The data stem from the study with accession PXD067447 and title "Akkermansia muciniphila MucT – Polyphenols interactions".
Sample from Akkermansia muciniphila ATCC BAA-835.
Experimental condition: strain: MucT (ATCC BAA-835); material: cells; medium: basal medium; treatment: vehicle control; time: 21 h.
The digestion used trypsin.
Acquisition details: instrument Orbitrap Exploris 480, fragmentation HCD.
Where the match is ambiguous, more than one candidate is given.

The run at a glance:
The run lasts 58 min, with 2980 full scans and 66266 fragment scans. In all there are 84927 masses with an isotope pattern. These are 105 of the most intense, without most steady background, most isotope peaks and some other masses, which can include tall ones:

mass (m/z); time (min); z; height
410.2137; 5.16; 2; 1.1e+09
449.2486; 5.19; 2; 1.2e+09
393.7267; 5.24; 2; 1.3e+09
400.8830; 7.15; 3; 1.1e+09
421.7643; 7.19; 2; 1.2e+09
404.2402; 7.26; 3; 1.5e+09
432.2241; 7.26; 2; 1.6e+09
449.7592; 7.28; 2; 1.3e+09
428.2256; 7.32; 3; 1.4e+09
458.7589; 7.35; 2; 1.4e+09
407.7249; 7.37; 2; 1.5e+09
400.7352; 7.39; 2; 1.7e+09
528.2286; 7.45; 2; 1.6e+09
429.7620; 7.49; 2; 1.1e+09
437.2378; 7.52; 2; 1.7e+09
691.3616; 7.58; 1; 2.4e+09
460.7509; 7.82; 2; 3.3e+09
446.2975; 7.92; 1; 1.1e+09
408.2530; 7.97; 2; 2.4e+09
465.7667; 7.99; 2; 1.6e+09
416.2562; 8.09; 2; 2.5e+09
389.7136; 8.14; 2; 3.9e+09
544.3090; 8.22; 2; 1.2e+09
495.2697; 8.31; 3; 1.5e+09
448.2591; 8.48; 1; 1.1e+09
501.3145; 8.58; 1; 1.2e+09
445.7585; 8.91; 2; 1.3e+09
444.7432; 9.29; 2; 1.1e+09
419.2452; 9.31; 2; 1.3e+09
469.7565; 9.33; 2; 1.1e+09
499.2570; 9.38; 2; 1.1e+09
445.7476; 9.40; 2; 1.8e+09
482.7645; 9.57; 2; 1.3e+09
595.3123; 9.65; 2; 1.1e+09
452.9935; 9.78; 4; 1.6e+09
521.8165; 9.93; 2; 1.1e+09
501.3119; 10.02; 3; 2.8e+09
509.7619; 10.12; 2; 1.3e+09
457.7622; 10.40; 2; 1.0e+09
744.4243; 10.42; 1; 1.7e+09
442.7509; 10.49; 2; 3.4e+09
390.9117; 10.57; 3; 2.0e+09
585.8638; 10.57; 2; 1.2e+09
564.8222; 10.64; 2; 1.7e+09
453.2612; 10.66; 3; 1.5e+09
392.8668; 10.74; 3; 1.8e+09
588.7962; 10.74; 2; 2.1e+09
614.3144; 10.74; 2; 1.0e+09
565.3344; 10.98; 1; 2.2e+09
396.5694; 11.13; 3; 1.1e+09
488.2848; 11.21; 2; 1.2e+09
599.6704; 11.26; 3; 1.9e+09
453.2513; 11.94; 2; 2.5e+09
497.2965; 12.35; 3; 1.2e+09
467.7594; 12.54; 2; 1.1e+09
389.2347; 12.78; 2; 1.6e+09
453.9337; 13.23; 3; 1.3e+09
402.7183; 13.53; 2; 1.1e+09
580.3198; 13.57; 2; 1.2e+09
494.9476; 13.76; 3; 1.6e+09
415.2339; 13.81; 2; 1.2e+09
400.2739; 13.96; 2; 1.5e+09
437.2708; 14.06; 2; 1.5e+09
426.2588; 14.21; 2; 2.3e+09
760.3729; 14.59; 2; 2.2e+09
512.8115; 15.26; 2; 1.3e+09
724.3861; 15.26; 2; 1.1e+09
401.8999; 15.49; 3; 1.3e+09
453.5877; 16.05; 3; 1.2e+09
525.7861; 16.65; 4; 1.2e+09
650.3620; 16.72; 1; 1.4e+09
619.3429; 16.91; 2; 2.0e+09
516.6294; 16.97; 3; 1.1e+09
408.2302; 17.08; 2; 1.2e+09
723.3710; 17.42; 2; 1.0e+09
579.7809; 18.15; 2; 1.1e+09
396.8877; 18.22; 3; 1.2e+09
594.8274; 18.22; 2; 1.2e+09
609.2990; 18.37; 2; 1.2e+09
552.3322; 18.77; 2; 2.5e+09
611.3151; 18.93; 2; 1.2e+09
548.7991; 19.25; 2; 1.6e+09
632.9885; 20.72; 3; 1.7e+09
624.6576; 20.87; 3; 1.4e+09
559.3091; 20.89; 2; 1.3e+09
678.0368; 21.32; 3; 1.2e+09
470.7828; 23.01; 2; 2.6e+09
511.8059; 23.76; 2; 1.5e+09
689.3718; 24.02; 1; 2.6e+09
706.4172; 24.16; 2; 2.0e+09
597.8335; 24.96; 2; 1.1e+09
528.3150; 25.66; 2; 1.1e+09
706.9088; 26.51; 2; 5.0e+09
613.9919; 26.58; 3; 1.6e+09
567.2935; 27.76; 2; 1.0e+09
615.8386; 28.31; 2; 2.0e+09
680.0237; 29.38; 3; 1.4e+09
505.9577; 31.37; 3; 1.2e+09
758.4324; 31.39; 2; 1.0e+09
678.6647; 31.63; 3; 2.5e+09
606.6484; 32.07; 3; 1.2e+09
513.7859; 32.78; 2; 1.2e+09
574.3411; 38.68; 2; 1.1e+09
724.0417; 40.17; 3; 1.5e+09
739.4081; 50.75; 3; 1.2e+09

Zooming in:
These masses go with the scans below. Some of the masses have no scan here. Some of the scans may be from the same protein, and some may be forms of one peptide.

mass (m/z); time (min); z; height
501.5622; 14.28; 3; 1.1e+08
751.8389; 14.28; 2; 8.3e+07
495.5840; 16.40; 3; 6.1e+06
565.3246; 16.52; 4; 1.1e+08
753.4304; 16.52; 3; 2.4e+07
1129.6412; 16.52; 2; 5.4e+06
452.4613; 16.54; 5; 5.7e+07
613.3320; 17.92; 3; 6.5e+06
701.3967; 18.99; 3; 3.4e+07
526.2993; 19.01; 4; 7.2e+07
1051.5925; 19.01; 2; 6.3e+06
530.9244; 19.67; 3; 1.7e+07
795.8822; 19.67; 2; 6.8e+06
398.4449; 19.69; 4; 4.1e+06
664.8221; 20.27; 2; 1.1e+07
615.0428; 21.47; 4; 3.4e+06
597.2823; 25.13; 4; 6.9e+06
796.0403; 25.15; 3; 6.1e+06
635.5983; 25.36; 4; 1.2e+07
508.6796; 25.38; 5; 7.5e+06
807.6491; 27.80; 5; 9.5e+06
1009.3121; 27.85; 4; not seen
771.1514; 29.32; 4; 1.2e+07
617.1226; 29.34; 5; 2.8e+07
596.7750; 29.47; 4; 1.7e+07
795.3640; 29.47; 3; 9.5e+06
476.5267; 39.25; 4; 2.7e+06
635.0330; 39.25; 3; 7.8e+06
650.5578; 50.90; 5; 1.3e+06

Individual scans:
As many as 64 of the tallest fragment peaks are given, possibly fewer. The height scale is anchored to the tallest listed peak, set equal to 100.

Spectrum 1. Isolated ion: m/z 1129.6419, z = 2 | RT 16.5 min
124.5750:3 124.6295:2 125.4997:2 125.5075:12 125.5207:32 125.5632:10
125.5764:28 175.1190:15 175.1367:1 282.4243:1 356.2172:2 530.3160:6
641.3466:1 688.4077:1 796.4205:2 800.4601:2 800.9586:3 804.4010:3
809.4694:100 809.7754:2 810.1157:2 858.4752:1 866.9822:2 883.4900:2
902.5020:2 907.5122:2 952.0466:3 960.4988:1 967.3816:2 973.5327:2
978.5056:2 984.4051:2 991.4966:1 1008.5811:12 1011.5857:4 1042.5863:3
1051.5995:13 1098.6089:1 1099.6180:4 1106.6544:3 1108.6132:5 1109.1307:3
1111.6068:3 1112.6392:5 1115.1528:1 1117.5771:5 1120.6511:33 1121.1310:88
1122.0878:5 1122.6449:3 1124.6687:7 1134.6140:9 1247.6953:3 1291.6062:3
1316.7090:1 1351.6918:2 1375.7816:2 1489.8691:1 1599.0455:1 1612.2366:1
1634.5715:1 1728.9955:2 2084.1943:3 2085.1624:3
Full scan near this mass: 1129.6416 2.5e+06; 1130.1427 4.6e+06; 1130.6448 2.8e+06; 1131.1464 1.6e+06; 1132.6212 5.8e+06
Peaks accounted for:
y1 175.1190
b3 356.2172
y5 530.3160
b6 641.3466
y12^2 688.4077
y7 796.4205
b14^2 800.4601
y14-NH3^2 800.9586
y14^2 809.4694
y15-NH3^2 858.4752
y15^2 866.9822
b8 883.4900
y16^2 902.5020
y17^2 952.0466
y18^2 1008.5811
b9 1011.5857
b19^2 1042.5863
b10-H2O 1106.6544
y10-NH3 1117.5771
precursor-H2O^2 1120.6511
precursor-NH3^2 1121.1310
b10 1124.6687
y10 1134.6140
y11 1247.6953
y12 1375.7816
Candidate: LEIVADKNKIPLQHEAAGRR, confident

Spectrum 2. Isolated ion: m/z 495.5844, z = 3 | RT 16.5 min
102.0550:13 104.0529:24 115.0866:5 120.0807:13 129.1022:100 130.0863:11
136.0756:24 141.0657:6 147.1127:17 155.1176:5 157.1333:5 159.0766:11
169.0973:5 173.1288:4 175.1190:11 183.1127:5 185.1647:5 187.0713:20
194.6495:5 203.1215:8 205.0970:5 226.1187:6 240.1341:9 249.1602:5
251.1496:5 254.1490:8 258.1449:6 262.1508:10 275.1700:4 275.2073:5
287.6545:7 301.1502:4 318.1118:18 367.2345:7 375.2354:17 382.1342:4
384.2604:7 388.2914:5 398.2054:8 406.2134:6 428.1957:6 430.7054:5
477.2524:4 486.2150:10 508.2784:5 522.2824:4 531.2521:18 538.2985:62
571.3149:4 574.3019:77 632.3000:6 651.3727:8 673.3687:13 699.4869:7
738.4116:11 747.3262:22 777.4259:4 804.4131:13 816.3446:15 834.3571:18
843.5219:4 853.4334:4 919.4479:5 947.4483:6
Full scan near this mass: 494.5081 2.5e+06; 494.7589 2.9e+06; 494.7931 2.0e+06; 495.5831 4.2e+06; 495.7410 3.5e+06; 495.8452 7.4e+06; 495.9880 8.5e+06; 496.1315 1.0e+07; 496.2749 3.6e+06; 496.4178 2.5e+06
Peaks accounted for:
Y immonium 136.0756
y1 175.1190
y2 262.1508
y3 375.2354
b5 531.2521
y4 538.2985
b6 632.3000
y6 738.4116
b7 747.3262
b8-H2O 816.3446
b8 834.3571
y7 853.4334
a9 919.4479
b9 947.4483
Candidate: RTGTDTDSIYISR, confident

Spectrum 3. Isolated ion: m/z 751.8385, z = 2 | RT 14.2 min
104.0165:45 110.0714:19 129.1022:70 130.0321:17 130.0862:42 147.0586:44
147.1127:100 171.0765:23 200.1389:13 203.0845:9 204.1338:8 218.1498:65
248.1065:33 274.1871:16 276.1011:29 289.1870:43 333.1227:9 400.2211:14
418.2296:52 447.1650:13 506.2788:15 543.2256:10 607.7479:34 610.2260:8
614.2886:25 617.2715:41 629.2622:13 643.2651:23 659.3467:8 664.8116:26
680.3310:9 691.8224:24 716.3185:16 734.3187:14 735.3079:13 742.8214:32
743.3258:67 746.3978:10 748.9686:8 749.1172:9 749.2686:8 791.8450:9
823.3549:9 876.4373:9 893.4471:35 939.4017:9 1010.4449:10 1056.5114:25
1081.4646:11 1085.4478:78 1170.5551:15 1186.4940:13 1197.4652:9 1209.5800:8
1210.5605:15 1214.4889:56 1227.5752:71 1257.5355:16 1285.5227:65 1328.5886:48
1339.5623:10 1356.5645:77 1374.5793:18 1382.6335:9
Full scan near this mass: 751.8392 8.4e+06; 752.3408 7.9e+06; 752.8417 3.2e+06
Peaks accounted for:
y1-H2O 129.1022
y1-NH3 130.0862
a1 147.0586
y1 147.1127
y2-H2O 200.1389
y2 218.1498
a2 248.1065
b2 276.1011
y3 289.1870
b3 333.1227
y4-H2O 400.2211
y4 418.2296
b4 447.1650
b9^2 543.2256
b10^2 607.7479
b5 610.2260
y11^2 614.2886
b11^2 643.2651
y12^2 664.8116
y6 680.3310
precursor-NH3^2 743.3258
b7 823.3549
y8 893.4471
y9 1056.5114
b9 1085.4478
y10 1170.5551
a10 1186.4940
b10-NH3 1197.4652
b10 1214.4889
y11 1227.5752
a11 1257.5355
b11 1285.5227
b12 1356.5645
Candidate: C[Propionamide]TGNYGRFDEAAK, fairly confident

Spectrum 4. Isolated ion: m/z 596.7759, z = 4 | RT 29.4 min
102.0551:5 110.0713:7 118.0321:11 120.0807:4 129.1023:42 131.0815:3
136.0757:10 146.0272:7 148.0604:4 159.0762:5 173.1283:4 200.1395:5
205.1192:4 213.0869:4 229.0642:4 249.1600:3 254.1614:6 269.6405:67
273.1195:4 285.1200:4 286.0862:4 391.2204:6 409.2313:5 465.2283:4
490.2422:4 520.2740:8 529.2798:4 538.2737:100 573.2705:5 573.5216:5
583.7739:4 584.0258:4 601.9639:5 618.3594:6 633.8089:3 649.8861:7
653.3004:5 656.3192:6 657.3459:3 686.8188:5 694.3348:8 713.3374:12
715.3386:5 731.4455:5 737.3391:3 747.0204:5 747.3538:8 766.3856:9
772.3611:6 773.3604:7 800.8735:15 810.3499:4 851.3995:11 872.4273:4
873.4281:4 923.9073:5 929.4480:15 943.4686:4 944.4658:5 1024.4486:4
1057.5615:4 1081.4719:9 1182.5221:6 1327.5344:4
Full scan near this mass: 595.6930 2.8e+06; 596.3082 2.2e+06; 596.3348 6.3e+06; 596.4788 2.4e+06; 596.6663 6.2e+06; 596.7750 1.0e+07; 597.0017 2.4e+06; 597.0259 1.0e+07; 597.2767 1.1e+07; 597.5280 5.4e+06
Peaks accounted for:
E immonium 102.0551
H immonium 110.0713
a1 118.0321
F immonium 120.0807
TG-CO internal 131.0815
Y immonium 136.0757
b1 146.0272
y1 148.0604
TG internal 159.0762
AK internal 200.1395
DP internal 213.0869
b2-H2O 229.0642
PR internal 254.1614
y4^2 269.6405
TGN internal 273.1195
y2 285.1200
b3-H2O 286.0862
PRH internal 391.2204
y7^2 465.2283
y8-H2O^2 520.2740
y8^2 529.2798
y4 538.2737
y15^3 601.9639
y5 653.3004
y16^3 656.3192
y17^3 694.3348
y18^3 713.3374
y19^3 747.0204
y19^3 M+1 747.3538
y6 766.3856
b16^2 923.9073
y7 929.4480
b12 1327.5344
Candidate: [Acetyl]-CTGNYGRFDEAAKYIDPRHE, confident

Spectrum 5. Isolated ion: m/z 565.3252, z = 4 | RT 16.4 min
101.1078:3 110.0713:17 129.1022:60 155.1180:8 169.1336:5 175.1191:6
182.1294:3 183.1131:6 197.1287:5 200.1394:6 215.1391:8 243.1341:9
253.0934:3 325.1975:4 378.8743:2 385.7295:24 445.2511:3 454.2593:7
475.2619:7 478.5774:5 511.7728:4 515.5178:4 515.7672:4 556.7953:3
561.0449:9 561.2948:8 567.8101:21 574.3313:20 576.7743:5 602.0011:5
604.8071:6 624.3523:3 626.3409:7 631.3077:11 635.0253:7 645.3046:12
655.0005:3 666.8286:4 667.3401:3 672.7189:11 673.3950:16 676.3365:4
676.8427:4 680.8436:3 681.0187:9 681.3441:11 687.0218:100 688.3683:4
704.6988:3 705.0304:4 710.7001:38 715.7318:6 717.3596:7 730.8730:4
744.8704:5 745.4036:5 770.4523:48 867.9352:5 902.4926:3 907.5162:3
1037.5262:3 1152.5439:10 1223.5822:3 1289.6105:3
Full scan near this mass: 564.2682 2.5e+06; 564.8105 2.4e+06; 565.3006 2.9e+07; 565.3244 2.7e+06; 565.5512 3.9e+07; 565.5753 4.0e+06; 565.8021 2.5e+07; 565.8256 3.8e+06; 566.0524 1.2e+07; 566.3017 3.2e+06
Peaks accounted for:
K immonium 101.1078
H immonium 110.0713
y1 175.1191
a2 215.1391
b2 243.1341
y10^3 378.8743
y10^2 567.8101
y16^3 602.0011
y11^2 624.3523
y17^3 635.0253
y18^3 672.7189
y19^3 715.7318
y16^2 902.4926
Candidate: LEIVADKNKIPLQHEAAGRR, fairly confident
Probably mixed in: KAPARPGFPQGEDHPVVNVSR [z=4] - b2 200.1394, y4 475.2619, y5 574.3313, y6 673.3950, y7 770.4523, y8 907.5162

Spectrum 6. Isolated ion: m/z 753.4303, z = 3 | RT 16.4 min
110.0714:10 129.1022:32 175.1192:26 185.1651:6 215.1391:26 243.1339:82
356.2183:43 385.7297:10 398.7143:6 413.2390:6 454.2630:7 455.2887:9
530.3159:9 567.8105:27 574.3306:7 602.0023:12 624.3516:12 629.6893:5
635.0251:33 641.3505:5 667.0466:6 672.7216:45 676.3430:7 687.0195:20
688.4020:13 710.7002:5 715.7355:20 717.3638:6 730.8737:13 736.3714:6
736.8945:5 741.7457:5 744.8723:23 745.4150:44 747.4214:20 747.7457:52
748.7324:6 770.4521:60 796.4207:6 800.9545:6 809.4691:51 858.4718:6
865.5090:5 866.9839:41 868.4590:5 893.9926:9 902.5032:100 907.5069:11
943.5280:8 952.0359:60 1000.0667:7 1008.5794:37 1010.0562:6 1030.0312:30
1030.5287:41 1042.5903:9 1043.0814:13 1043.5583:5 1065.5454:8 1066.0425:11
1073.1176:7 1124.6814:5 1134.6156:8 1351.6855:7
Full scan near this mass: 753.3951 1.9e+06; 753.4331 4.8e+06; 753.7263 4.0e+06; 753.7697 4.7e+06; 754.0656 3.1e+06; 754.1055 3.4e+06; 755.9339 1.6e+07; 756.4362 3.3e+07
Same neutral mass as scan 1, in a different charge state and at about the same time. The peaks in common include scan 1's y7, y10, y12^2, y14^2, y15^2, y16^2, y17^2 and y18^2.
Peaks accounted for:
H immonium 110.0714
y1 175.1192
a2 215.1391
b2 243.1339
b3 356.2183
y7^2 398.7143
EIVA internal 413.2390
b4 455.2887
y5 530.3159
y10^2 567.8105
y11^2 624.3516
y17^3 635.0251
b6 641.3505
y18^3 672.7216
PLQHEA internal 676.3430
y12^2 688.4020
y19^3 715.7355
y13^2 745.4150
precursor-H2O^3 747.4214
precursor-NH3^3 747.7457
y7 796.4207
y14-NH3^2 800.9545
y14^2 809.4691
y15-NH3^2 858.4718
y15^2 866.9839
y16-NH3^2 893.9926
y16^2 902.5032
y17-NH3^2 943.5280
y17^2 952.0359
y18-NH3^2 1000.0667
y18^2 1008.5794
b19^2 1042.5903
b10 1124.6814
y10 1134.6156
Candidate: LEIVADKNKIPLQHEAAGRR, confident
Probably mixed in: KAPARPGFPQGEDHPVVNVSR [z=3] - y5 574.3306, y7 770.4521, y8 907.5069, b13 1351.6855

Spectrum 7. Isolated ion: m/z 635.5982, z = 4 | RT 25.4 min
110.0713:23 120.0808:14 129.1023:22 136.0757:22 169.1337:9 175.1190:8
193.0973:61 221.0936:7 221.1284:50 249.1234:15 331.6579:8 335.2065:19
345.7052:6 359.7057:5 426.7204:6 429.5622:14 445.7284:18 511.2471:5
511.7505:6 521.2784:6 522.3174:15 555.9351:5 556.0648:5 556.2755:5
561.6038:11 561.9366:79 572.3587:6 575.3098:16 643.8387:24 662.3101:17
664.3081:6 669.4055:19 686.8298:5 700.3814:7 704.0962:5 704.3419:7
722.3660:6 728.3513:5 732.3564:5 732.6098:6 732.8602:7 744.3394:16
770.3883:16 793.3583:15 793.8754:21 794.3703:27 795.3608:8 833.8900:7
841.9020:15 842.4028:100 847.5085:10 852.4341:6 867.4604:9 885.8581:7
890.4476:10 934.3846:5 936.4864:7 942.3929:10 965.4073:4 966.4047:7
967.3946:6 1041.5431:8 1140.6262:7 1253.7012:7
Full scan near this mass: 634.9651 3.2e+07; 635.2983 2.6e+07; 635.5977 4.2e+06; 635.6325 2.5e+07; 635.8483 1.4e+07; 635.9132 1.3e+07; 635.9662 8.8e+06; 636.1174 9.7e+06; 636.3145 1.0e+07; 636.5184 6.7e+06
Peaks accounted for:
H immonium 110.0713
F immonium 120.0808
y1 175.1190
y6^2 335.2065
y12^3 429.5622
b11^2 521.2784
y11^2 575.3098
y12^2 643.8387
y6 669.4055
y13^2 700.3814
b18^2 867.4604
b11 1041.5431
b12 1140.6262
b13 1253.7012
Candidate: FGDIRLGGGPAVIHGTANHPNLVAR, fairly confident

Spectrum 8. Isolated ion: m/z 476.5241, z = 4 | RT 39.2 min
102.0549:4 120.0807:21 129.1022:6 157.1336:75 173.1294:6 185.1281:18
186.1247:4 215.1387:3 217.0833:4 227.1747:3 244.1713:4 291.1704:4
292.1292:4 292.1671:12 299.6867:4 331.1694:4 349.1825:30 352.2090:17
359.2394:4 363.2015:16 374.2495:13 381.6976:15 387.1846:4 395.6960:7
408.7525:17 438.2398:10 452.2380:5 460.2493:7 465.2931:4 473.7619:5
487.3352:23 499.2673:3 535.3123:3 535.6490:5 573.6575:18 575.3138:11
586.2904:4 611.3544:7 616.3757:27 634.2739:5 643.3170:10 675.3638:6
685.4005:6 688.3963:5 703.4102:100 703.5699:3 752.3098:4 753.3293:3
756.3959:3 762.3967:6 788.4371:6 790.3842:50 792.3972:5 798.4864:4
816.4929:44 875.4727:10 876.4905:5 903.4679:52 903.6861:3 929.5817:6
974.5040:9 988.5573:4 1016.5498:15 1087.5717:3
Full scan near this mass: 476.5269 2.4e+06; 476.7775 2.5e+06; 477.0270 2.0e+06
Peaks accounted for:
E immonium 102.0549
F immonium 120.0807
y1-H2O 129.1022
a2 157.1336
b2 185.1281
SE internal 217.0833
IL internal 227.1747
y4^2 244.1713
SGF internal 292.1292
y5-H2O^2 299.6867
y6^2 352.2090
y3 374.2495
y7^2 408.7525
y8^2 465.2931
y4 487.3352
y14^3 535.3123
y14^3 M+1 535.6490
y15^3 573.6575
y16^3 611.3544
y5 616.3757
y6-H2O 685.4005
y6 703.4102
y7-H2O 798.4864
y7 816.4929
y8 929.5817
b9 974.5040
Candidate: ALDNRLSGFILSEIARK, confident

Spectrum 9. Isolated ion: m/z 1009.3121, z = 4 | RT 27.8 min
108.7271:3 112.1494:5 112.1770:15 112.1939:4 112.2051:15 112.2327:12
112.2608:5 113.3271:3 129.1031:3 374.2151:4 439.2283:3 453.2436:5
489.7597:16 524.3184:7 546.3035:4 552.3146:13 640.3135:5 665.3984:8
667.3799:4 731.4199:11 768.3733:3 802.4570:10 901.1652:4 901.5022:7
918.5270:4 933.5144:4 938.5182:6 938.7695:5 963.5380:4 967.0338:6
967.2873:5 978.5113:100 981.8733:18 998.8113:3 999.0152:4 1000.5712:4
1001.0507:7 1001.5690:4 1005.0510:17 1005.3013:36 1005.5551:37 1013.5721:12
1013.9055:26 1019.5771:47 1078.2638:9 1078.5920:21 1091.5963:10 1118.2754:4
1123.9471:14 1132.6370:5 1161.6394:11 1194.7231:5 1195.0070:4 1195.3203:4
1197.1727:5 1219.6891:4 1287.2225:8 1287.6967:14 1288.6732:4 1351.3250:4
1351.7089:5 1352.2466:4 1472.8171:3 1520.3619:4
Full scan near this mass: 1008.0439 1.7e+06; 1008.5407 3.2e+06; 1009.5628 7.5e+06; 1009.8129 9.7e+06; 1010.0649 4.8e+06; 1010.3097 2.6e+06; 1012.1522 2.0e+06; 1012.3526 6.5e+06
Peaks accounted for:
y4 374.2151
b6 453.2436
y9^2 489.7597
a7 524.3184
y10^2 546.3035
b7 552.3146
y6 640.3135
b8 665.3984
y12^2 667.3799
y13^2 731.4199
y7 768.3733
b9 802.4570
b27^3 901.1652
b27^3 M+1 901.5022
b20^2 967.0338
y9 978.5113
b29^3 981.8733
precursor-NH3^4 1005.0510
precursor-NH3^4 M+1 1005.3013
precursor-NH3^4 M+2 1005.5551
b30^3 1019.5771
y30^3 1078.2638
y30^3 M+1 1078.5920
y10 1091.5963
y31^3 1123.9471
y32^3 1161.6394
y11 1219.6891
b30-NH3^2 1520.3619
Candidate: LGGGPAVIHGTANHPNLVARLEIVADKNKIPLQHEAAGR, fairly confident

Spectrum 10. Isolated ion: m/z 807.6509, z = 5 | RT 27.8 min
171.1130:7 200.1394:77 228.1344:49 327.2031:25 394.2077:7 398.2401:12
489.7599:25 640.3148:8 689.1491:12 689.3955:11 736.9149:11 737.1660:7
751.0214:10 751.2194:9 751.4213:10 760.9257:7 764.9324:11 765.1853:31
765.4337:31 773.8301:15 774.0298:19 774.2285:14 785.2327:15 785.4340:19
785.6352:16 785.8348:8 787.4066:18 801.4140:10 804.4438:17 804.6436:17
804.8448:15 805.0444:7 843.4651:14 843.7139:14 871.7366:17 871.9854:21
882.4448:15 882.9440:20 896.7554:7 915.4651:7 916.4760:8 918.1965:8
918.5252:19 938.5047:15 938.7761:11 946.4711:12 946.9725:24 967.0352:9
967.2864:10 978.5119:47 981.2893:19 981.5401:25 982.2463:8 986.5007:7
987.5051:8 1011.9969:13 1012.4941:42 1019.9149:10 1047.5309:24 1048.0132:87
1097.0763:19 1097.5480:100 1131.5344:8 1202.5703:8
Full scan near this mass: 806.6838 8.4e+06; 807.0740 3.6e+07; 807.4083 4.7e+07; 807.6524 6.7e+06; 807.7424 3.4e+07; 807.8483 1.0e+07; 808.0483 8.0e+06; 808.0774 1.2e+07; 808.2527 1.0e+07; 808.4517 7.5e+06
The same neutral mass as scan 9, at another charge and at about the same time. Recurring here: that scan's b20^2, y6, y9 and y9^2.
Peaks accounted for:
b2 171.1130
a3 200.1394
b3 228.1344
y9^2 489.7599
y6 640.3148
y25^3 918.1965
y25^3 M+1 918.5252
b20^2 967.0352
y9 978.5119
Candidate: LGGGPAVIHGTANHPNLVARLEIVADKNKIPLQHEAAGR, tentative

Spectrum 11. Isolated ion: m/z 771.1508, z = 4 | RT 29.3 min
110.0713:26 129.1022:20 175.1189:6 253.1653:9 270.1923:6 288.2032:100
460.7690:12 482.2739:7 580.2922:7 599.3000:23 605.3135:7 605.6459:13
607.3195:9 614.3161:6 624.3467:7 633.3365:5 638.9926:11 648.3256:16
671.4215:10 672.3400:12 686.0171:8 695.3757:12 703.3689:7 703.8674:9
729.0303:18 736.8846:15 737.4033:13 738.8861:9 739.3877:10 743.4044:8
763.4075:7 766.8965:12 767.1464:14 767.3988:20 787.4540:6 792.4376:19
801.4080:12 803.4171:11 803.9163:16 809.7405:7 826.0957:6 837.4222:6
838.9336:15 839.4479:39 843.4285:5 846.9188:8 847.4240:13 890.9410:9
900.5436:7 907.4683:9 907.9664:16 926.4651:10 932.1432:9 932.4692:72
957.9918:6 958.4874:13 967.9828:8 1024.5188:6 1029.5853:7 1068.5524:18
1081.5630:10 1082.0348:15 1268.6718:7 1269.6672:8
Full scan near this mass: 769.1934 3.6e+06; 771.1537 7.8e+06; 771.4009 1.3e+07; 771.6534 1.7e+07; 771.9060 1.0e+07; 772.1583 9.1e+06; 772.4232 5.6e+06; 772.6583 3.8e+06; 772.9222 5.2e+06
Peaks accounted for:
H immonium 110.0713
y1 175.1189
b2-NH3 253.1653
b2 270.1923
y2 288.2032
y8^2 460.7690
b4 482.2739
y17^3 605.3135
y17^3 M+1 605.6459
y5 607.3195
b6 624.3467
y18^3 638.9926
y13^2 695.3757
b13^2 703.3689
b13^2 M+1 703.8674
b14^2 738.8861
b14^2 M+1 739.3877
precursor-NH3^4 766.8965
precursor-NH3^4 M+1 767.1464
precursor-NH3^4 M+2 767.3988
y7 792.4376
y15^2 803.4171
y15^2 M+1 803.9163
y16^2 838.9336
b16^2 846.9188
b16^2 M+1 847.4240
y17^2 907.4683
y17^2 M+1 907.9664
b27^3 932.1432
y18^2 957.9918
y18^2 M+1 958.4874
b10 1068.5524
b12 1268.6718
b12 M+1 1269.6672
Candidate: LRPDAAICIDVTHATDSPGLDKGKFGDIR, confident

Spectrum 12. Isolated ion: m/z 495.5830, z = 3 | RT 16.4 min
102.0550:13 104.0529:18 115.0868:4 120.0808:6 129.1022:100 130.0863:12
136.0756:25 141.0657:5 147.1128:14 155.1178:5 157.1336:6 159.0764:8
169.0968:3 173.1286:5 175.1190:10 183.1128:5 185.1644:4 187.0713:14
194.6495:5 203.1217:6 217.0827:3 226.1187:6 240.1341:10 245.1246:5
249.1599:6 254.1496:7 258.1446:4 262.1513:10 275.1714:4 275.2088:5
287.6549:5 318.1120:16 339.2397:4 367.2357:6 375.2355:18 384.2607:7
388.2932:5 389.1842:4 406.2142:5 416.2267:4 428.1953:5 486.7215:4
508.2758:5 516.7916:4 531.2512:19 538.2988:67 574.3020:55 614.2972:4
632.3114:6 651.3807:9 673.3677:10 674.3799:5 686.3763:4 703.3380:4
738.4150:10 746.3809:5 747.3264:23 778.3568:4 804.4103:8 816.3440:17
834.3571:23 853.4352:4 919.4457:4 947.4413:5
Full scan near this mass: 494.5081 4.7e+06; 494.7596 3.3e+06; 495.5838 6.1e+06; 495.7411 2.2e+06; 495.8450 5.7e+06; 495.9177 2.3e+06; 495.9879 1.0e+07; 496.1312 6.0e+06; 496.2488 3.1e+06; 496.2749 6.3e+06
The same precursor as scan 2 and at about the same time. The peaks in common include that scan's b8, b9, y1, y2, y3, y4, y6 and y7.
Peaks accounted for:
Y immonium 136.0756
y1 175.1190
y2-NH3 245.1246
y2 262.1513
y3 375.2355
b4 416.2267
b5 531.2512
y4 538.2988
y11^2 614.2972
y5 651.3807
y6 738.4150
b7 747.3264
b8-H2O 816.3440
b8 834.3571
y7 853.4352
a9 919.4457
b9 947.4413
Candidate: RTGTDTDSIYISR, confident

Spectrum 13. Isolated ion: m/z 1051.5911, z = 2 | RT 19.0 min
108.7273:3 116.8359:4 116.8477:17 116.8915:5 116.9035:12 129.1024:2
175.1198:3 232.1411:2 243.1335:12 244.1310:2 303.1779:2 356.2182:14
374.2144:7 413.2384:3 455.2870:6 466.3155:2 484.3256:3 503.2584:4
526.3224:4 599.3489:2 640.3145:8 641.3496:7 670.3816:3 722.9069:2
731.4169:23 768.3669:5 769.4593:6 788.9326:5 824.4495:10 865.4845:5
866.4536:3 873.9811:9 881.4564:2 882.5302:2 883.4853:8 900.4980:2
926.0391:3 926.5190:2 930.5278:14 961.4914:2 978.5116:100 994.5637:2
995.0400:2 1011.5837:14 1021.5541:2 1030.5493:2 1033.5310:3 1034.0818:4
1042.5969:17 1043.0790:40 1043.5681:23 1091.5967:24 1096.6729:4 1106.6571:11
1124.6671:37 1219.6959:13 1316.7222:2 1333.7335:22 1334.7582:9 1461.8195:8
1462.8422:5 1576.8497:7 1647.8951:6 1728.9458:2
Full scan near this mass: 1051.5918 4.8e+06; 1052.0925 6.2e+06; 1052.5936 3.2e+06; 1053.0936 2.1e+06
Against scan 6, the neutral mass is about 156.10 Da lighter. Recurring here: that scan's b2, b3, b4, b6, b10 and y1. Moved by the same mass, divided by the ion's charge: that scan's y5 to 374.2144 (y4 here), y7 to 640.3145 (y6 here), y10 to 978.5116 (y9 here), y14^2 to 731.4169 (y13^2 here), y15^2 to 788.9326 (y14^2 here).
Peaks accounted for:
y1 175.1198
y2 232.1411
b2 243.1335
DK internal 244.1310
y3 303.1779
b3 356.2182
y4 374.2144
EIVA internal 413.2384
b4 455.2870
KNKI internal 484.3256
y5 503.2584
b5 526.3224
y6 640.3145
b6 641.3496
y13-NH3^2 722.9069
y13^2 731.4169
y7 768.3669
y14^2 788.9326
y15^2 824.4495
b8-H2O 865.4845
b8-NH3 866.4536
y16^2 873.9811
y8 881.4564
b8 883.4853
b16^2 900.4980
y17^2 930.5278
y9-NH3 961.4914
y9 978.5116
b9-NH3 994.5637
y18^2 995.0400
b9 1011.5837
precursor-H2O^2 1042.5969
precursor-NH3^2 1043.0790
y10 1091.5967
a10 1096.6729
b10-H2O 1106.6571
b10 1124.6671
y11 1219.6959
y12-NH3 1316.7222
y12 1333.7335
y13 1461.8195
b13 1462.8422
y14 1576.8497
y15 1647.8951
b15 1728.9458
Candidate: LEIVADKNKIPLQHEAAGR, confident

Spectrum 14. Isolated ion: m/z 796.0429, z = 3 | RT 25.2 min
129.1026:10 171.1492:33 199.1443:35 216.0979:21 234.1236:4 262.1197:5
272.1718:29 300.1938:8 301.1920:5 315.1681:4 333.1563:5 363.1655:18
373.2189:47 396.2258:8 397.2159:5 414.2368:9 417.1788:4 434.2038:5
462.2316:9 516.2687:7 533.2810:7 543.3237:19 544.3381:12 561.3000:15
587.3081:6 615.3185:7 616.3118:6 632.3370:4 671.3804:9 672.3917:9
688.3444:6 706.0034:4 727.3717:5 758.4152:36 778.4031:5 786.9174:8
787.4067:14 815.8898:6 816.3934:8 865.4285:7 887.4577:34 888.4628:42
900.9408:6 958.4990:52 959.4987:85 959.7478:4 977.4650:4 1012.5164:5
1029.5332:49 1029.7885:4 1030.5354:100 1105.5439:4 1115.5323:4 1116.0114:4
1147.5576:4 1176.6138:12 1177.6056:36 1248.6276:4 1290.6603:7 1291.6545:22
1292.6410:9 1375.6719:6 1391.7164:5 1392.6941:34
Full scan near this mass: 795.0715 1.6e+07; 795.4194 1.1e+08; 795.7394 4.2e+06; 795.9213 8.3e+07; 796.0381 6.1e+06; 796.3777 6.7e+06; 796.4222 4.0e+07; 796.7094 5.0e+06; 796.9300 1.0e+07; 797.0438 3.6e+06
Peaks accounted for:
a2 129.1026
y15^2 815.8898
y15^2 M+1 816.3934
y16^2 865.4285
y17^2 900.9408
y21^2 1115.5323
Candidate: GVDANEAVAKCTGNYGRFDEAAK, tentative
Probably mixed in: VVTNFAAESQGITPR [z=2] - b2 199.1443, y2 272.1718, b3 300.1938, y3 373.2189, b4 414.2368, y5 543.3237, b5 561.3000, b6 632.3370, y6 671.3804, y7 758.4152, y8 887.4577, y9 958.4990, y10 1029.5332

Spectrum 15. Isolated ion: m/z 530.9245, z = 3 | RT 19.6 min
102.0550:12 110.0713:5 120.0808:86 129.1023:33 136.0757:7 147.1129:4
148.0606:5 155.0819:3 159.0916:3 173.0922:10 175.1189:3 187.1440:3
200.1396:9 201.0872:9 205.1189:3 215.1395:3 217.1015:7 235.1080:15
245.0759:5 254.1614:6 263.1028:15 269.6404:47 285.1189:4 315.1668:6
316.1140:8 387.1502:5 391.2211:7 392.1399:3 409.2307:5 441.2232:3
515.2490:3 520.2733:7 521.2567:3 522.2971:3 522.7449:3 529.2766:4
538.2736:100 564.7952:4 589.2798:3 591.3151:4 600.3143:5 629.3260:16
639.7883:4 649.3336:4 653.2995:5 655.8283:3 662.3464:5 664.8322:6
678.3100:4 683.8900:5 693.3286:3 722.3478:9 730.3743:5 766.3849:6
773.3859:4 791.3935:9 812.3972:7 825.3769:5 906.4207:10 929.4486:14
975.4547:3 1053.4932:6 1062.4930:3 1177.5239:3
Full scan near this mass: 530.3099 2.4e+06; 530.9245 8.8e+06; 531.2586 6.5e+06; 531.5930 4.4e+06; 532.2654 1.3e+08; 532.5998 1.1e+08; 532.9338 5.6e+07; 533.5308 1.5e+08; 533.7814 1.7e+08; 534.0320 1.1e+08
Compared with scan 4, this peptide measures about 793.32 Da lighter. The peaks in common include scan 4's y1, y2, y4, y4^2, y5, y6, y7 and y8^2.
Peaks accounted for:
E immonium 102.0550
H immonium 110.0713
F immonium 120.0808
Y immonium 136.0757
y1 148.0606
EA-CO internal 173.0922
AK internal 200.1396
EA internal 201.0872
a2 235.1080
DE internal 245.0759
PR internal 254.1614
b2 263.1028
y4^2 269.6404
y2 285.1189
DEA internal 316.1140
DEAA internal 387.1502
PRH internal 391.2211
b3 392.1399
y3 441.2232
y8-H2O^2 520.2733
y8^2 529.2766
y4 538.2736
y9^2 564.7952
y10-H2O^2 591.3151
y10^2 600.3143
y5 653.2995
y11-H2O^2 655.8283
y11^2 664.8322
b12^2 722.3478
y6 766.3849
b7 825.3769
y7 929.4486
b9 1053.4932
Candidate: FDEAAKYIDPRHE, confident

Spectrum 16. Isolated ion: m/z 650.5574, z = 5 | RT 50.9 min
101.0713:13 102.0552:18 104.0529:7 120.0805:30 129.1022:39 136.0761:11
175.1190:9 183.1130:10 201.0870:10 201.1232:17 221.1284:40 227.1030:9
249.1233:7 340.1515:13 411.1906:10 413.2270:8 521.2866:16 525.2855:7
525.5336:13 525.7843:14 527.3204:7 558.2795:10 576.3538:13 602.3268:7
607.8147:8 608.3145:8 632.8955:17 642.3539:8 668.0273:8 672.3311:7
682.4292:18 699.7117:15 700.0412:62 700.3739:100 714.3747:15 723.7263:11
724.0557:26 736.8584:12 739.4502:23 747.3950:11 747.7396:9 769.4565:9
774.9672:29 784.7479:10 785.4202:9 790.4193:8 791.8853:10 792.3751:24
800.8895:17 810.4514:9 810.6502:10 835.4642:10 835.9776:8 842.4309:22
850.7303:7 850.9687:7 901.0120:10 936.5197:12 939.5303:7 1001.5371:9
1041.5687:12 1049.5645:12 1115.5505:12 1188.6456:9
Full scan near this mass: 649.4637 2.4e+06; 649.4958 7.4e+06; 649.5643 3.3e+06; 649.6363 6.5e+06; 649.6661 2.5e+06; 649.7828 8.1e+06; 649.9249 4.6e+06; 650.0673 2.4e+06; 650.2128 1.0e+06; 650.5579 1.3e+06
Peaks accounted for:
Q immonium 101.0713
E immonium 102.0552
M immonium 104.0529
y1 175.1190
y3 413.2270
y11^2 558.2795
b10^2 576.3538
y12^2 607.8147
y12^2 M+1 608.3145
b11^2 632.8955
y13^2 672.3311
b12^2 682.4292
y6 714.3747
y14^2 736.8584
b13^2 739.4502
b14^2 774.9672
y7 785.4202
y15-H2O^2 791.8853
y15-NH3^2 792.3751
y15^2 800.8895
y8 842.4309
y11 1115.5505
Candidate: LKKPVSWNVVLVNAVQEEVGCIGAGMITHR via the M+1 peak, confident

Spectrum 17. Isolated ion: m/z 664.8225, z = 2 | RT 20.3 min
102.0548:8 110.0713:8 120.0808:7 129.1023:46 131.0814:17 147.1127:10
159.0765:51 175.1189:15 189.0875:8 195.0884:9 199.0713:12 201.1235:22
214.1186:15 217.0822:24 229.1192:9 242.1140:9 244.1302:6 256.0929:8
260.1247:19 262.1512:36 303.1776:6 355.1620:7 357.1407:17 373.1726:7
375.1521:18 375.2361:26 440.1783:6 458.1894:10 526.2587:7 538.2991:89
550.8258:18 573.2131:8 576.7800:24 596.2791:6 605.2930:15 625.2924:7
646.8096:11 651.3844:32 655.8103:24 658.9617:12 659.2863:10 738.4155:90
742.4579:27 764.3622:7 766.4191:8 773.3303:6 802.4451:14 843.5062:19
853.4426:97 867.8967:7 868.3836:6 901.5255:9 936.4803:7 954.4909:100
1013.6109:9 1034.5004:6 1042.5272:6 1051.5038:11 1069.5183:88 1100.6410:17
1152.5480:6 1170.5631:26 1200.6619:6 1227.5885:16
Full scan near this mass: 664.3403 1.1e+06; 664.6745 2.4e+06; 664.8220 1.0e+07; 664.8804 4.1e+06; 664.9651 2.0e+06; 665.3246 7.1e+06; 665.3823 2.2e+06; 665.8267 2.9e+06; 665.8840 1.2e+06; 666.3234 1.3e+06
Compared with scan 12, this peptide measures about 156.10 Da lighter. Recurring here: that scan's y1, y2, y3, y4, y5, y6 and y7. Shifted by that mass: scan 12's b4 to 260.1247 (b3 here), b5 to 375.1521 (b4 here).
Peaks accounted for:
a2 131.0814
b2 159.0765
y1 175.1189
TD-CO internal 189.0875
TD-H2O internal 199.0713
SI internal 201.1235
TD internal 217.0822
b3-H2O 242.1140
b3 260.1247
y2 262.1512
b4-H2O 357.1407
b4 375.1521
y3 375.2361
b5-H2O 458.1894
y9-H2O^2 526.2587
y4 538.2991
b6-H2O 573.2131
y10-H2O^2 576.7800
y11-H2O^2 605.2930
y5 651.3844
precursor-H2O^2 655.8103
y6 738.4155
b8-H2O 773.3303
y7 853.4426
y8-H2O 936.4803
y8 954.4909
y9-H2O 1051.5038
y9 1069.5183
y10-H2O 1152.5480
y10 1170.5631
y11 1227.5885
Candidate: TGTDTDSIYISR, confident

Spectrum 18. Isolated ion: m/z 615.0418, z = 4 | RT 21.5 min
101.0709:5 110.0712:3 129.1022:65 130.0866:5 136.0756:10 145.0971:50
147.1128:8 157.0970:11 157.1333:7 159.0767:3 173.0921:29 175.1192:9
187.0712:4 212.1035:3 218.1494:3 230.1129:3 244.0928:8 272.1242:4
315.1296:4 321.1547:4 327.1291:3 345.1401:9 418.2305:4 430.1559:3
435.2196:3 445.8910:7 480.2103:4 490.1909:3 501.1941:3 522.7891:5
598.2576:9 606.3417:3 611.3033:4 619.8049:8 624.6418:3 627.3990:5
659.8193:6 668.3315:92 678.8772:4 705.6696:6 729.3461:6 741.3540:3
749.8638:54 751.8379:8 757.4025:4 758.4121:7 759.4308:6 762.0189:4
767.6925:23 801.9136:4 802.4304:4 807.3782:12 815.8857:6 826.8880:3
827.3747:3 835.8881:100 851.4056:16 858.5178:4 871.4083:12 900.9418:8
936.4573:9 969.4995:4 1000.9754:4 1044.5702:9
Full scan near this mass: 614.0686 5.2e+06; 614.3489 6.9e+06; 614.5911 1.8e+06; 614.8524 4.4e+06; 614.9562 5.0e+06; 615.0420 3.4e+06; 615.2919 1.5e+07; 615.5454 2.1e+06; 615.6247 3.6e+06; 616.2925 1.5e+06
Relative to scan 3, the neutral mass is about 954.48 Da heavier. Recurring here: that scan's y1, y2 and y4.
Peaks accounted for:
a2 129.1022
y1-NH3 130.0866
Y immonium 136.0756
y3^2 145.0971
y1 147.1128
b2 157.0970
y2 218.1494
b3 272.1242
ANE internal 315.1296
y4 418.2305
DANE internal 430.1559
y17^3 624.6418
y19^3 705.6696
y20^3 729.3461
y13^2 751.8379
y21^3 767.6925
y14-NH3^2 807.3782
y14^2 815.8857
y15^2 851.4056
y16^2 900.9418
y17^2 936.4573
y18^2 1000.9754
Candidate: GVDANEAVAKC[Propionamide]TGNYGRFDEAAK, tentative

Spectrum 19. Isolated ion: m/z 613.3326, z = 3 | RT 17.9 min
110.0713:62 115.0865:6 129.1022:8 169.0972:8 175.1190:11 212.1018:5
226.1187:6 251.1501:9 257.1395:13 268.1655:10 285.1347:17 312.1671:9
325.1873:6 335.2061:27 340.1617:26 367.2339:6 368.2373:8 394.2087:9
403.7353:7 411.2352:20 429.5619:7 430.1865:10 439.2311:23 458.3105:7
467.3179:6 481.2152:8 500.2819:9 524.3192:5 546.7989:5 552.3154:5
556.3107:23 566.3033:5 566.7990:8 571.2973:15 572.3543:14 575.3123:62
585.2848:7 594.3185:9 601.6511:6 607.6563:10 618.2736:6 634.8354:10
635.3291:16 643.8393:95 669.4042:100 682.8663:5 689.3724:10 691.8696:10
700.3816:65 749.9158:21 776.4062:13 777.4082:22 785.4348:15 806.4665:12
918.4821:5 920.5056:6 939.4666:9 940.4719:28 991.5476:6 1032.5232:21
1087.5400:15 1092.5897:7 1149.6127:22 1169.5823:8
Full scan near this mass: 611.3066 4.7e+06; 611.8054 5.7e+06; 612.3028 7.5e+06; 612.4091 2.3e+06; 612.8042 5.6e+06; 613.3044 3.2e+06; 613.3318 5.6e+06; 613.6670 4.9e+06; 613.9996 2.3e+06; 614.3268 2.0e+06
Against scan 7, the neutral mass is about 701.39 Da lighter. The peaks in common include scan 7's y1, y6, y6^2, y11^2, y12^2 and y13^2. Shifted by that mass: scan 7's b11 to 340.1617 (b5 here), b12 to 439.2311 (b6 here), b13 to 552.3154 (b7 here).
Peaks accounted for:
H immonium 110.0713
PA internal 169.0972
y1 175.1190
PN internal 212.1018
GPA internal 226.1187
IH internal 251.1501
PAV internal 268.1655
a5 312.1671
PNL internal 325.1873
y6^2 335.2061
b5 340.1617
y7^2 403.7353
a6 411.2352
b6 439.2311
y4 458.3105
a7 524.3192
y10^2 546.7989
b7 552.3154
y16^3 556.3107
y11-H2O^2 566.3033
y11-NH3^2 566.7990
y5 572.3543
y11^2 575.3123
precursor-NH3^3 607.6563
y12-H2O^2 634.8354
y12-NH3^2 635.3291
y12^2 643.8393
y6 669.4042
b8 689.3724
y13-NH3^2 691.8696
y13^2 700.3816
y14^2 749.9158
y15^2 785.4348
y7 806.4665
b11 918.4821
y8 920.5056
y9 991.5476
b12 1032.5232
y10 1092.5897
y11 1149.6127
b13 1169.5823
Candidate: GGGPAVIHGTANHPNLVAR, confident

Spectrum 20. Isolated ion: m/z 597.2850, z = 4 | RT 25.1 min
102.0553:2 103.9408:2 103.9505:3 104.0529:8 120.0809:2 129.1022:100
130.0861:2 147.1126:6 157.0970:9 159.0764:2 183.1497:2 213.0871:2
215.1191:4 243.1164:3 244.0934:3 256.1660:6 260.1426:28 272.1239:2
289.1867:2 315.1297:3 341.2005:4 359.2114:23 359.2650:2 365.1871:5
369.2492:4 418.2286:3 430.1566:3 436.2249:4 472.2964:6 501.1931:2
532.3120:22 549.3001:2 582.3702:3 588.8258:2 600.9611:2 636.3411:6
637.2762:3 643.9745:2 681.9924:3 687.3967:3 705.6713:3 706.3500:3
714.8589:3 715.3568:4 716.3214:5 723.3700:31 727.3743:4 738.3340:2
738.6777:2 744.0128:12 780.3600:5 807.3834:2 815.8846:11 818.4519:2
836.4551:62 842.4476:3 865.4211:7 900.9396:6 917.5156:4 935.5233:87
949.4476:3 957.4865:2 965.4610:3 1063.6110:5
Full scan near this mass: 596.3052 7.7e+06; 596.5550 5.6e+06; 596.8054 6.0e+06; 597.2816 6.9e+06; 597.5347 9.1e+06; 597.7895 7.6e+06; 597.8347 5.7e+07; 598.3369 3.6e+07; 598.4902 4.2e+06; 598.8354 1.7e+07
Relative to scan 3, the neutral mass is about 883.45 Da heavier. The peaks in common include that scan's y1, y3 and y4.
Peaks accounted for:
E immonium 102.0553
F immonium 120.0809
a2 129.1022
y1-NH3 130.0861
y1 147.1126
b2 157.0970
b3 272.1239
y3 289.1867
ANE internal 315.1297
y4 418.2286
DANE internal 430.1566
y17^3 600.9611
y18^3 643.9745
y19^3 681.9924
y20^3 705.6713
y13^2 716.3214
b8-H2O 738.3340
y21^3 744.0128
y14^2 780.3600
y15^2 815.8846
y16^2 865.4211
y17^2 900.9396
y18^2 965.4610
Candidate: GVDANEAVAKCTGNYGRFDEAAK, confident
Probably mixed in: MKVLSSLASMK [z=2] - b2 260.1426, b3 359.2114, y3 365.1871, y4 436.2249, b4 472.2964, y6 636.3411, y7 723.3700, y8 836.4551, b9 917.5156, y9 935.5233, y10 1063.6110

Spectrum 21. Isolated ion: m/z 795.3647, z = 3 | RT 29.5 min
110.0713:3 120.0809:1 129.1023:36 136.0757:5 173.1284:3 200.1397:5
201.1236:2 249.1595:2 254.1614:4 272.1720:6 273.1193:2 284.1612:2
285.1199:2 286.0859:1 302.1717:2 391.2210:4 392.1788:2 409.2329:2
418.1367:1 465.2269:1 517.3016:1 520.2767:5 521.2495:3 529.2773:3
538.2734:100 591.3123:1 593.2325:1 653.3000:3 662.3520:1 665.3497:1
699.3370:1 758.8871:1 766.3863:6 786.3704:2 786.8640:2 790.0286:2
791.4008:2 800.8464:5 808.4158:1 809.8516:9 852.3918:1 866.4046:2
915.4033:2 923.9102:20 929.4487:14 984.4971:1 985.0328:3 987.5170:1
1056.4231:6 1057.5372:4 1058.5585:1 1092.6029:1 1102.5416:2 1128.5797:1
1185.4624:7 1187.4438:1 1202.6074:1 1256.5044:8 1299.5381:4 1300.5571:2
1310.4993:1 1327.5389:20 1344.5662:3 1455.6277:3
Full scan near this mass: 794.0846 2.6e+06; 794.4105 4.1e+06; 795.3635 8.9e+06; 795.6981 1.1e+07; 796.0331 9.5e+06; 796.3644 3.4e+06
Same neutral mass as scan 4, in a different charge state and at about the same time. Shared peaks include scan 4's b16^2, y2, y4, y5, y6, y7, y7^2 and y8^2.
Peaks accounted for:
H immonium 110.0713
F immonium 120.0809
Y immonium 136.0757
AK internal 200.1397
PR internal 254.1614
TGN internal 273.1193
y2 285.1199
b3-H2O 286.0859
PRH internal 391.2210
YID internal 392.1788
b4 418.1367
y7^2 465.2269
y8-H2O^2 520.2767
y4-NH3 521.2495
y8^2 529.2773
y4 538.2734
y10-H2O^2 591.3123
b10^2 593.2325
y5 653.3000
y6 766.3863
y13-H2O^2 786.8640
b14-H2O^2 800.8464
b14^2 809.8516
b15^2 866.4046
b16-NH3^2 915.4033
b16^2 923.9102
y7 929.4487
b9 1056.4231
y8 1057.5372
y9 1128.5797
b10 1185.4624
b11 1256.5044
a12 1299.5381
b12-NH3 1310.4993
b12 1327.5389
b13 1455.6277
Candidate: [Acetyl]-CTGNYGRFDEAAKYIDPRHE, confident

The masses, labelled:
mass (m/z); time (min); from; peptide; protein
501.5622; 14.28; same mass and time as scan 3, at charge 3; C[Propionamide]TGNYGRFDEAAK; NIF system FeS cluster assembly NifU N-terminal domain-containing protein (B2UNK0)
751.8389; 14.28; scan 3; C[Propionamide]TGNYGRFDEAAK; NIF system FeS cluster assembly NifU N-terminal domain-containing protein (B2UNK0)
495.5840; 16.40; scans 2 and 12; RTGTDTDSIYISR; Peptidase M42 family protein (B2UP05)
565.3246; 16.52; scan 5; LEIVADKNKIPLQHEAAGRR; Peptidase M42 family protein (B2UP05)
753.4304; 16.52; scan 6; LEIVADKNKIPLQHEAAGRR; Peptidase M42 family protein (B2UP05)
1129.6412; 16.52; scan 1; LEIVADKNKIPLQHEAAGRR; Peptidase M42 family protein (B2UP05)
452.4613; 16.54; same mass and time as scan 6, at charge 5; LEIVADKNKIPLQHEAAGRR; Peptidase M42 family protein (B2UP05)
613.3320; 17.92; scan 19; GGGPAVIHGTANHPNLVAR; Peptidase M42 family protein (B2UP05)
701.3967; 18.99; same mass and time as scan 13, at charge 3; LEIVADKNKIPLQHEAAGR; Peptidase M42 family protein (B2UP05)
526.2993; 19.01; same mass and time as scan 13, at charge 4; LEIVADKNKIPLQHEAAGR; Peptidase M42 family protein (B2UP05)
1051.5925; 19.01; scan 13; LEIVADKNKIPLQHEAAGR; Peptidase M42 family protein (B2UP05)
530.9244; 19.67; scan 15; FDEAAKYIDPRHE; NIF system FeS cluster assembly NifU N-terminal domain-containing protein (B2UNK0)
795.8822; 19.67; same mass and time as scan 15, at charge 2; FDEAAKYIDPRHE; NIF system FeS cluster assembly NifU N-terminal domain-containing protein (B2UNK0)
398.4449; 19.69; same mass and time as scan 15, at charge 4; FDEAAKYIDPRHE; NIF system FeS cluster assembly NifU N-terminal domain-containing protein (B2UNK0)
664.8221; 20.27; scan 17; TGTDTDSIYISR; Peptidase M42 family protein (B2UP05)
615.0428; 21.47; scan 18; GVDANEAVAKC[Propionamide]TGNYGRFDEAAK (uncertain); NIF system FeS cluster assembly NifU N-terminal domain-containing protein (B2UNK0), if the peptide is right
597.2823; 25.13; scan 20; GVDANEAVAKCTGNYGRFDEAAK; NIF system FeS cluster assembly NifU N-terminal domain-containing protein (B2UNK0)
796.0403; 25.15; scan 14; GVDANEAVAKCTGNYGRFDEAAK (uncertain); NIF system FeS cluster assembly NifU N-terminal domain-containing protein (B2UNK0), if the peptide is right
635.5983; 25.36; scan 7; FGDIRLGGGPAVIHGTANHPNLVAR; Peptidase M42 family protein (B2UP05)
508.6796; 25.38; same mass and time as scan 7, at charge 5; FGDIRLGGGPAVIHGTANHPNLVAR; Peptidase M42 family protein (B2UP05)
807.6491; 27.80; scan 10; LGGGPAVIHGTANHPNLVARLEIVADKNKIPLQHEAAGR (uncertain); Peptidase M42 family protein (B2UP05), if the peptide is right
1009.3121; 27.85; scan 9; LGGGPAVIHGTANHPNLVARLEIVADKNKIPLQHEAAGR; Peptidase M42 family protein (B2UP05)
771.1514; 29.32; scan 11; LRPDAAICIDVTHATDSPGLDKGKFGDIR; Peptidase M42 family protein (B2UP05)
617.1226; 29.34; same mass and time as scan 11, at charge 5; LRPDAAICIDVTHATDSPGLDKGKFGDIR; Peptidase M42 family protein (B2UP05)
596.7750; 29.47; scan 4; [Acetyl]-CTGNYGRFDEAAKYIDPRHE; NIF system FeS cluster assembly NifU N-terminal domain-containing protein (B2UNK0)
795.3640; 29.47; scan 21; [Acetyl]-CTGNYGRFDEAAKYIDPRHE; NIF system FeS cluster assembly NifU N-terminal domain-containing protein (B2UNK0)
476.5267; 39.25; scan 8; ALDNRLSGFILSEIARK; Peptidase M42 family protein (B2UP05)
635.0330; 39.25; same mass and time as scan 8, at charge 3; ALDNRLSGFILSEIARK; Peptidase M42 family protein (B2UP05)
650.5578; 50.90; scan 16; LKKPVSWNVVLVNAVQEEVGCIGAGMITHR via the M+1 peak; Peptidase M42 family protein (B2UP05)

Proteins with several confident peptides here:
- Scans 1, 2, 5, 6, 7, 8, 9, 11, 12, 13, 16, 17 and 19: 10 peptides of Peptidase M42 family protein (Amuc_0537, B2UP05). These scans cover residues 178-194 and 198-308 of its 359 residues. Scan 10 may belong here too.
- Scans 3, 4, 15, 20 and 21: 4 peptides of NIF system FeS cluster assembly NifU N-terminal domain-containing protein (Amuc_1902, B2UNK0). These scans cover residues 201-230 of its 230 residues. Scans 14 and 18 may belong here too.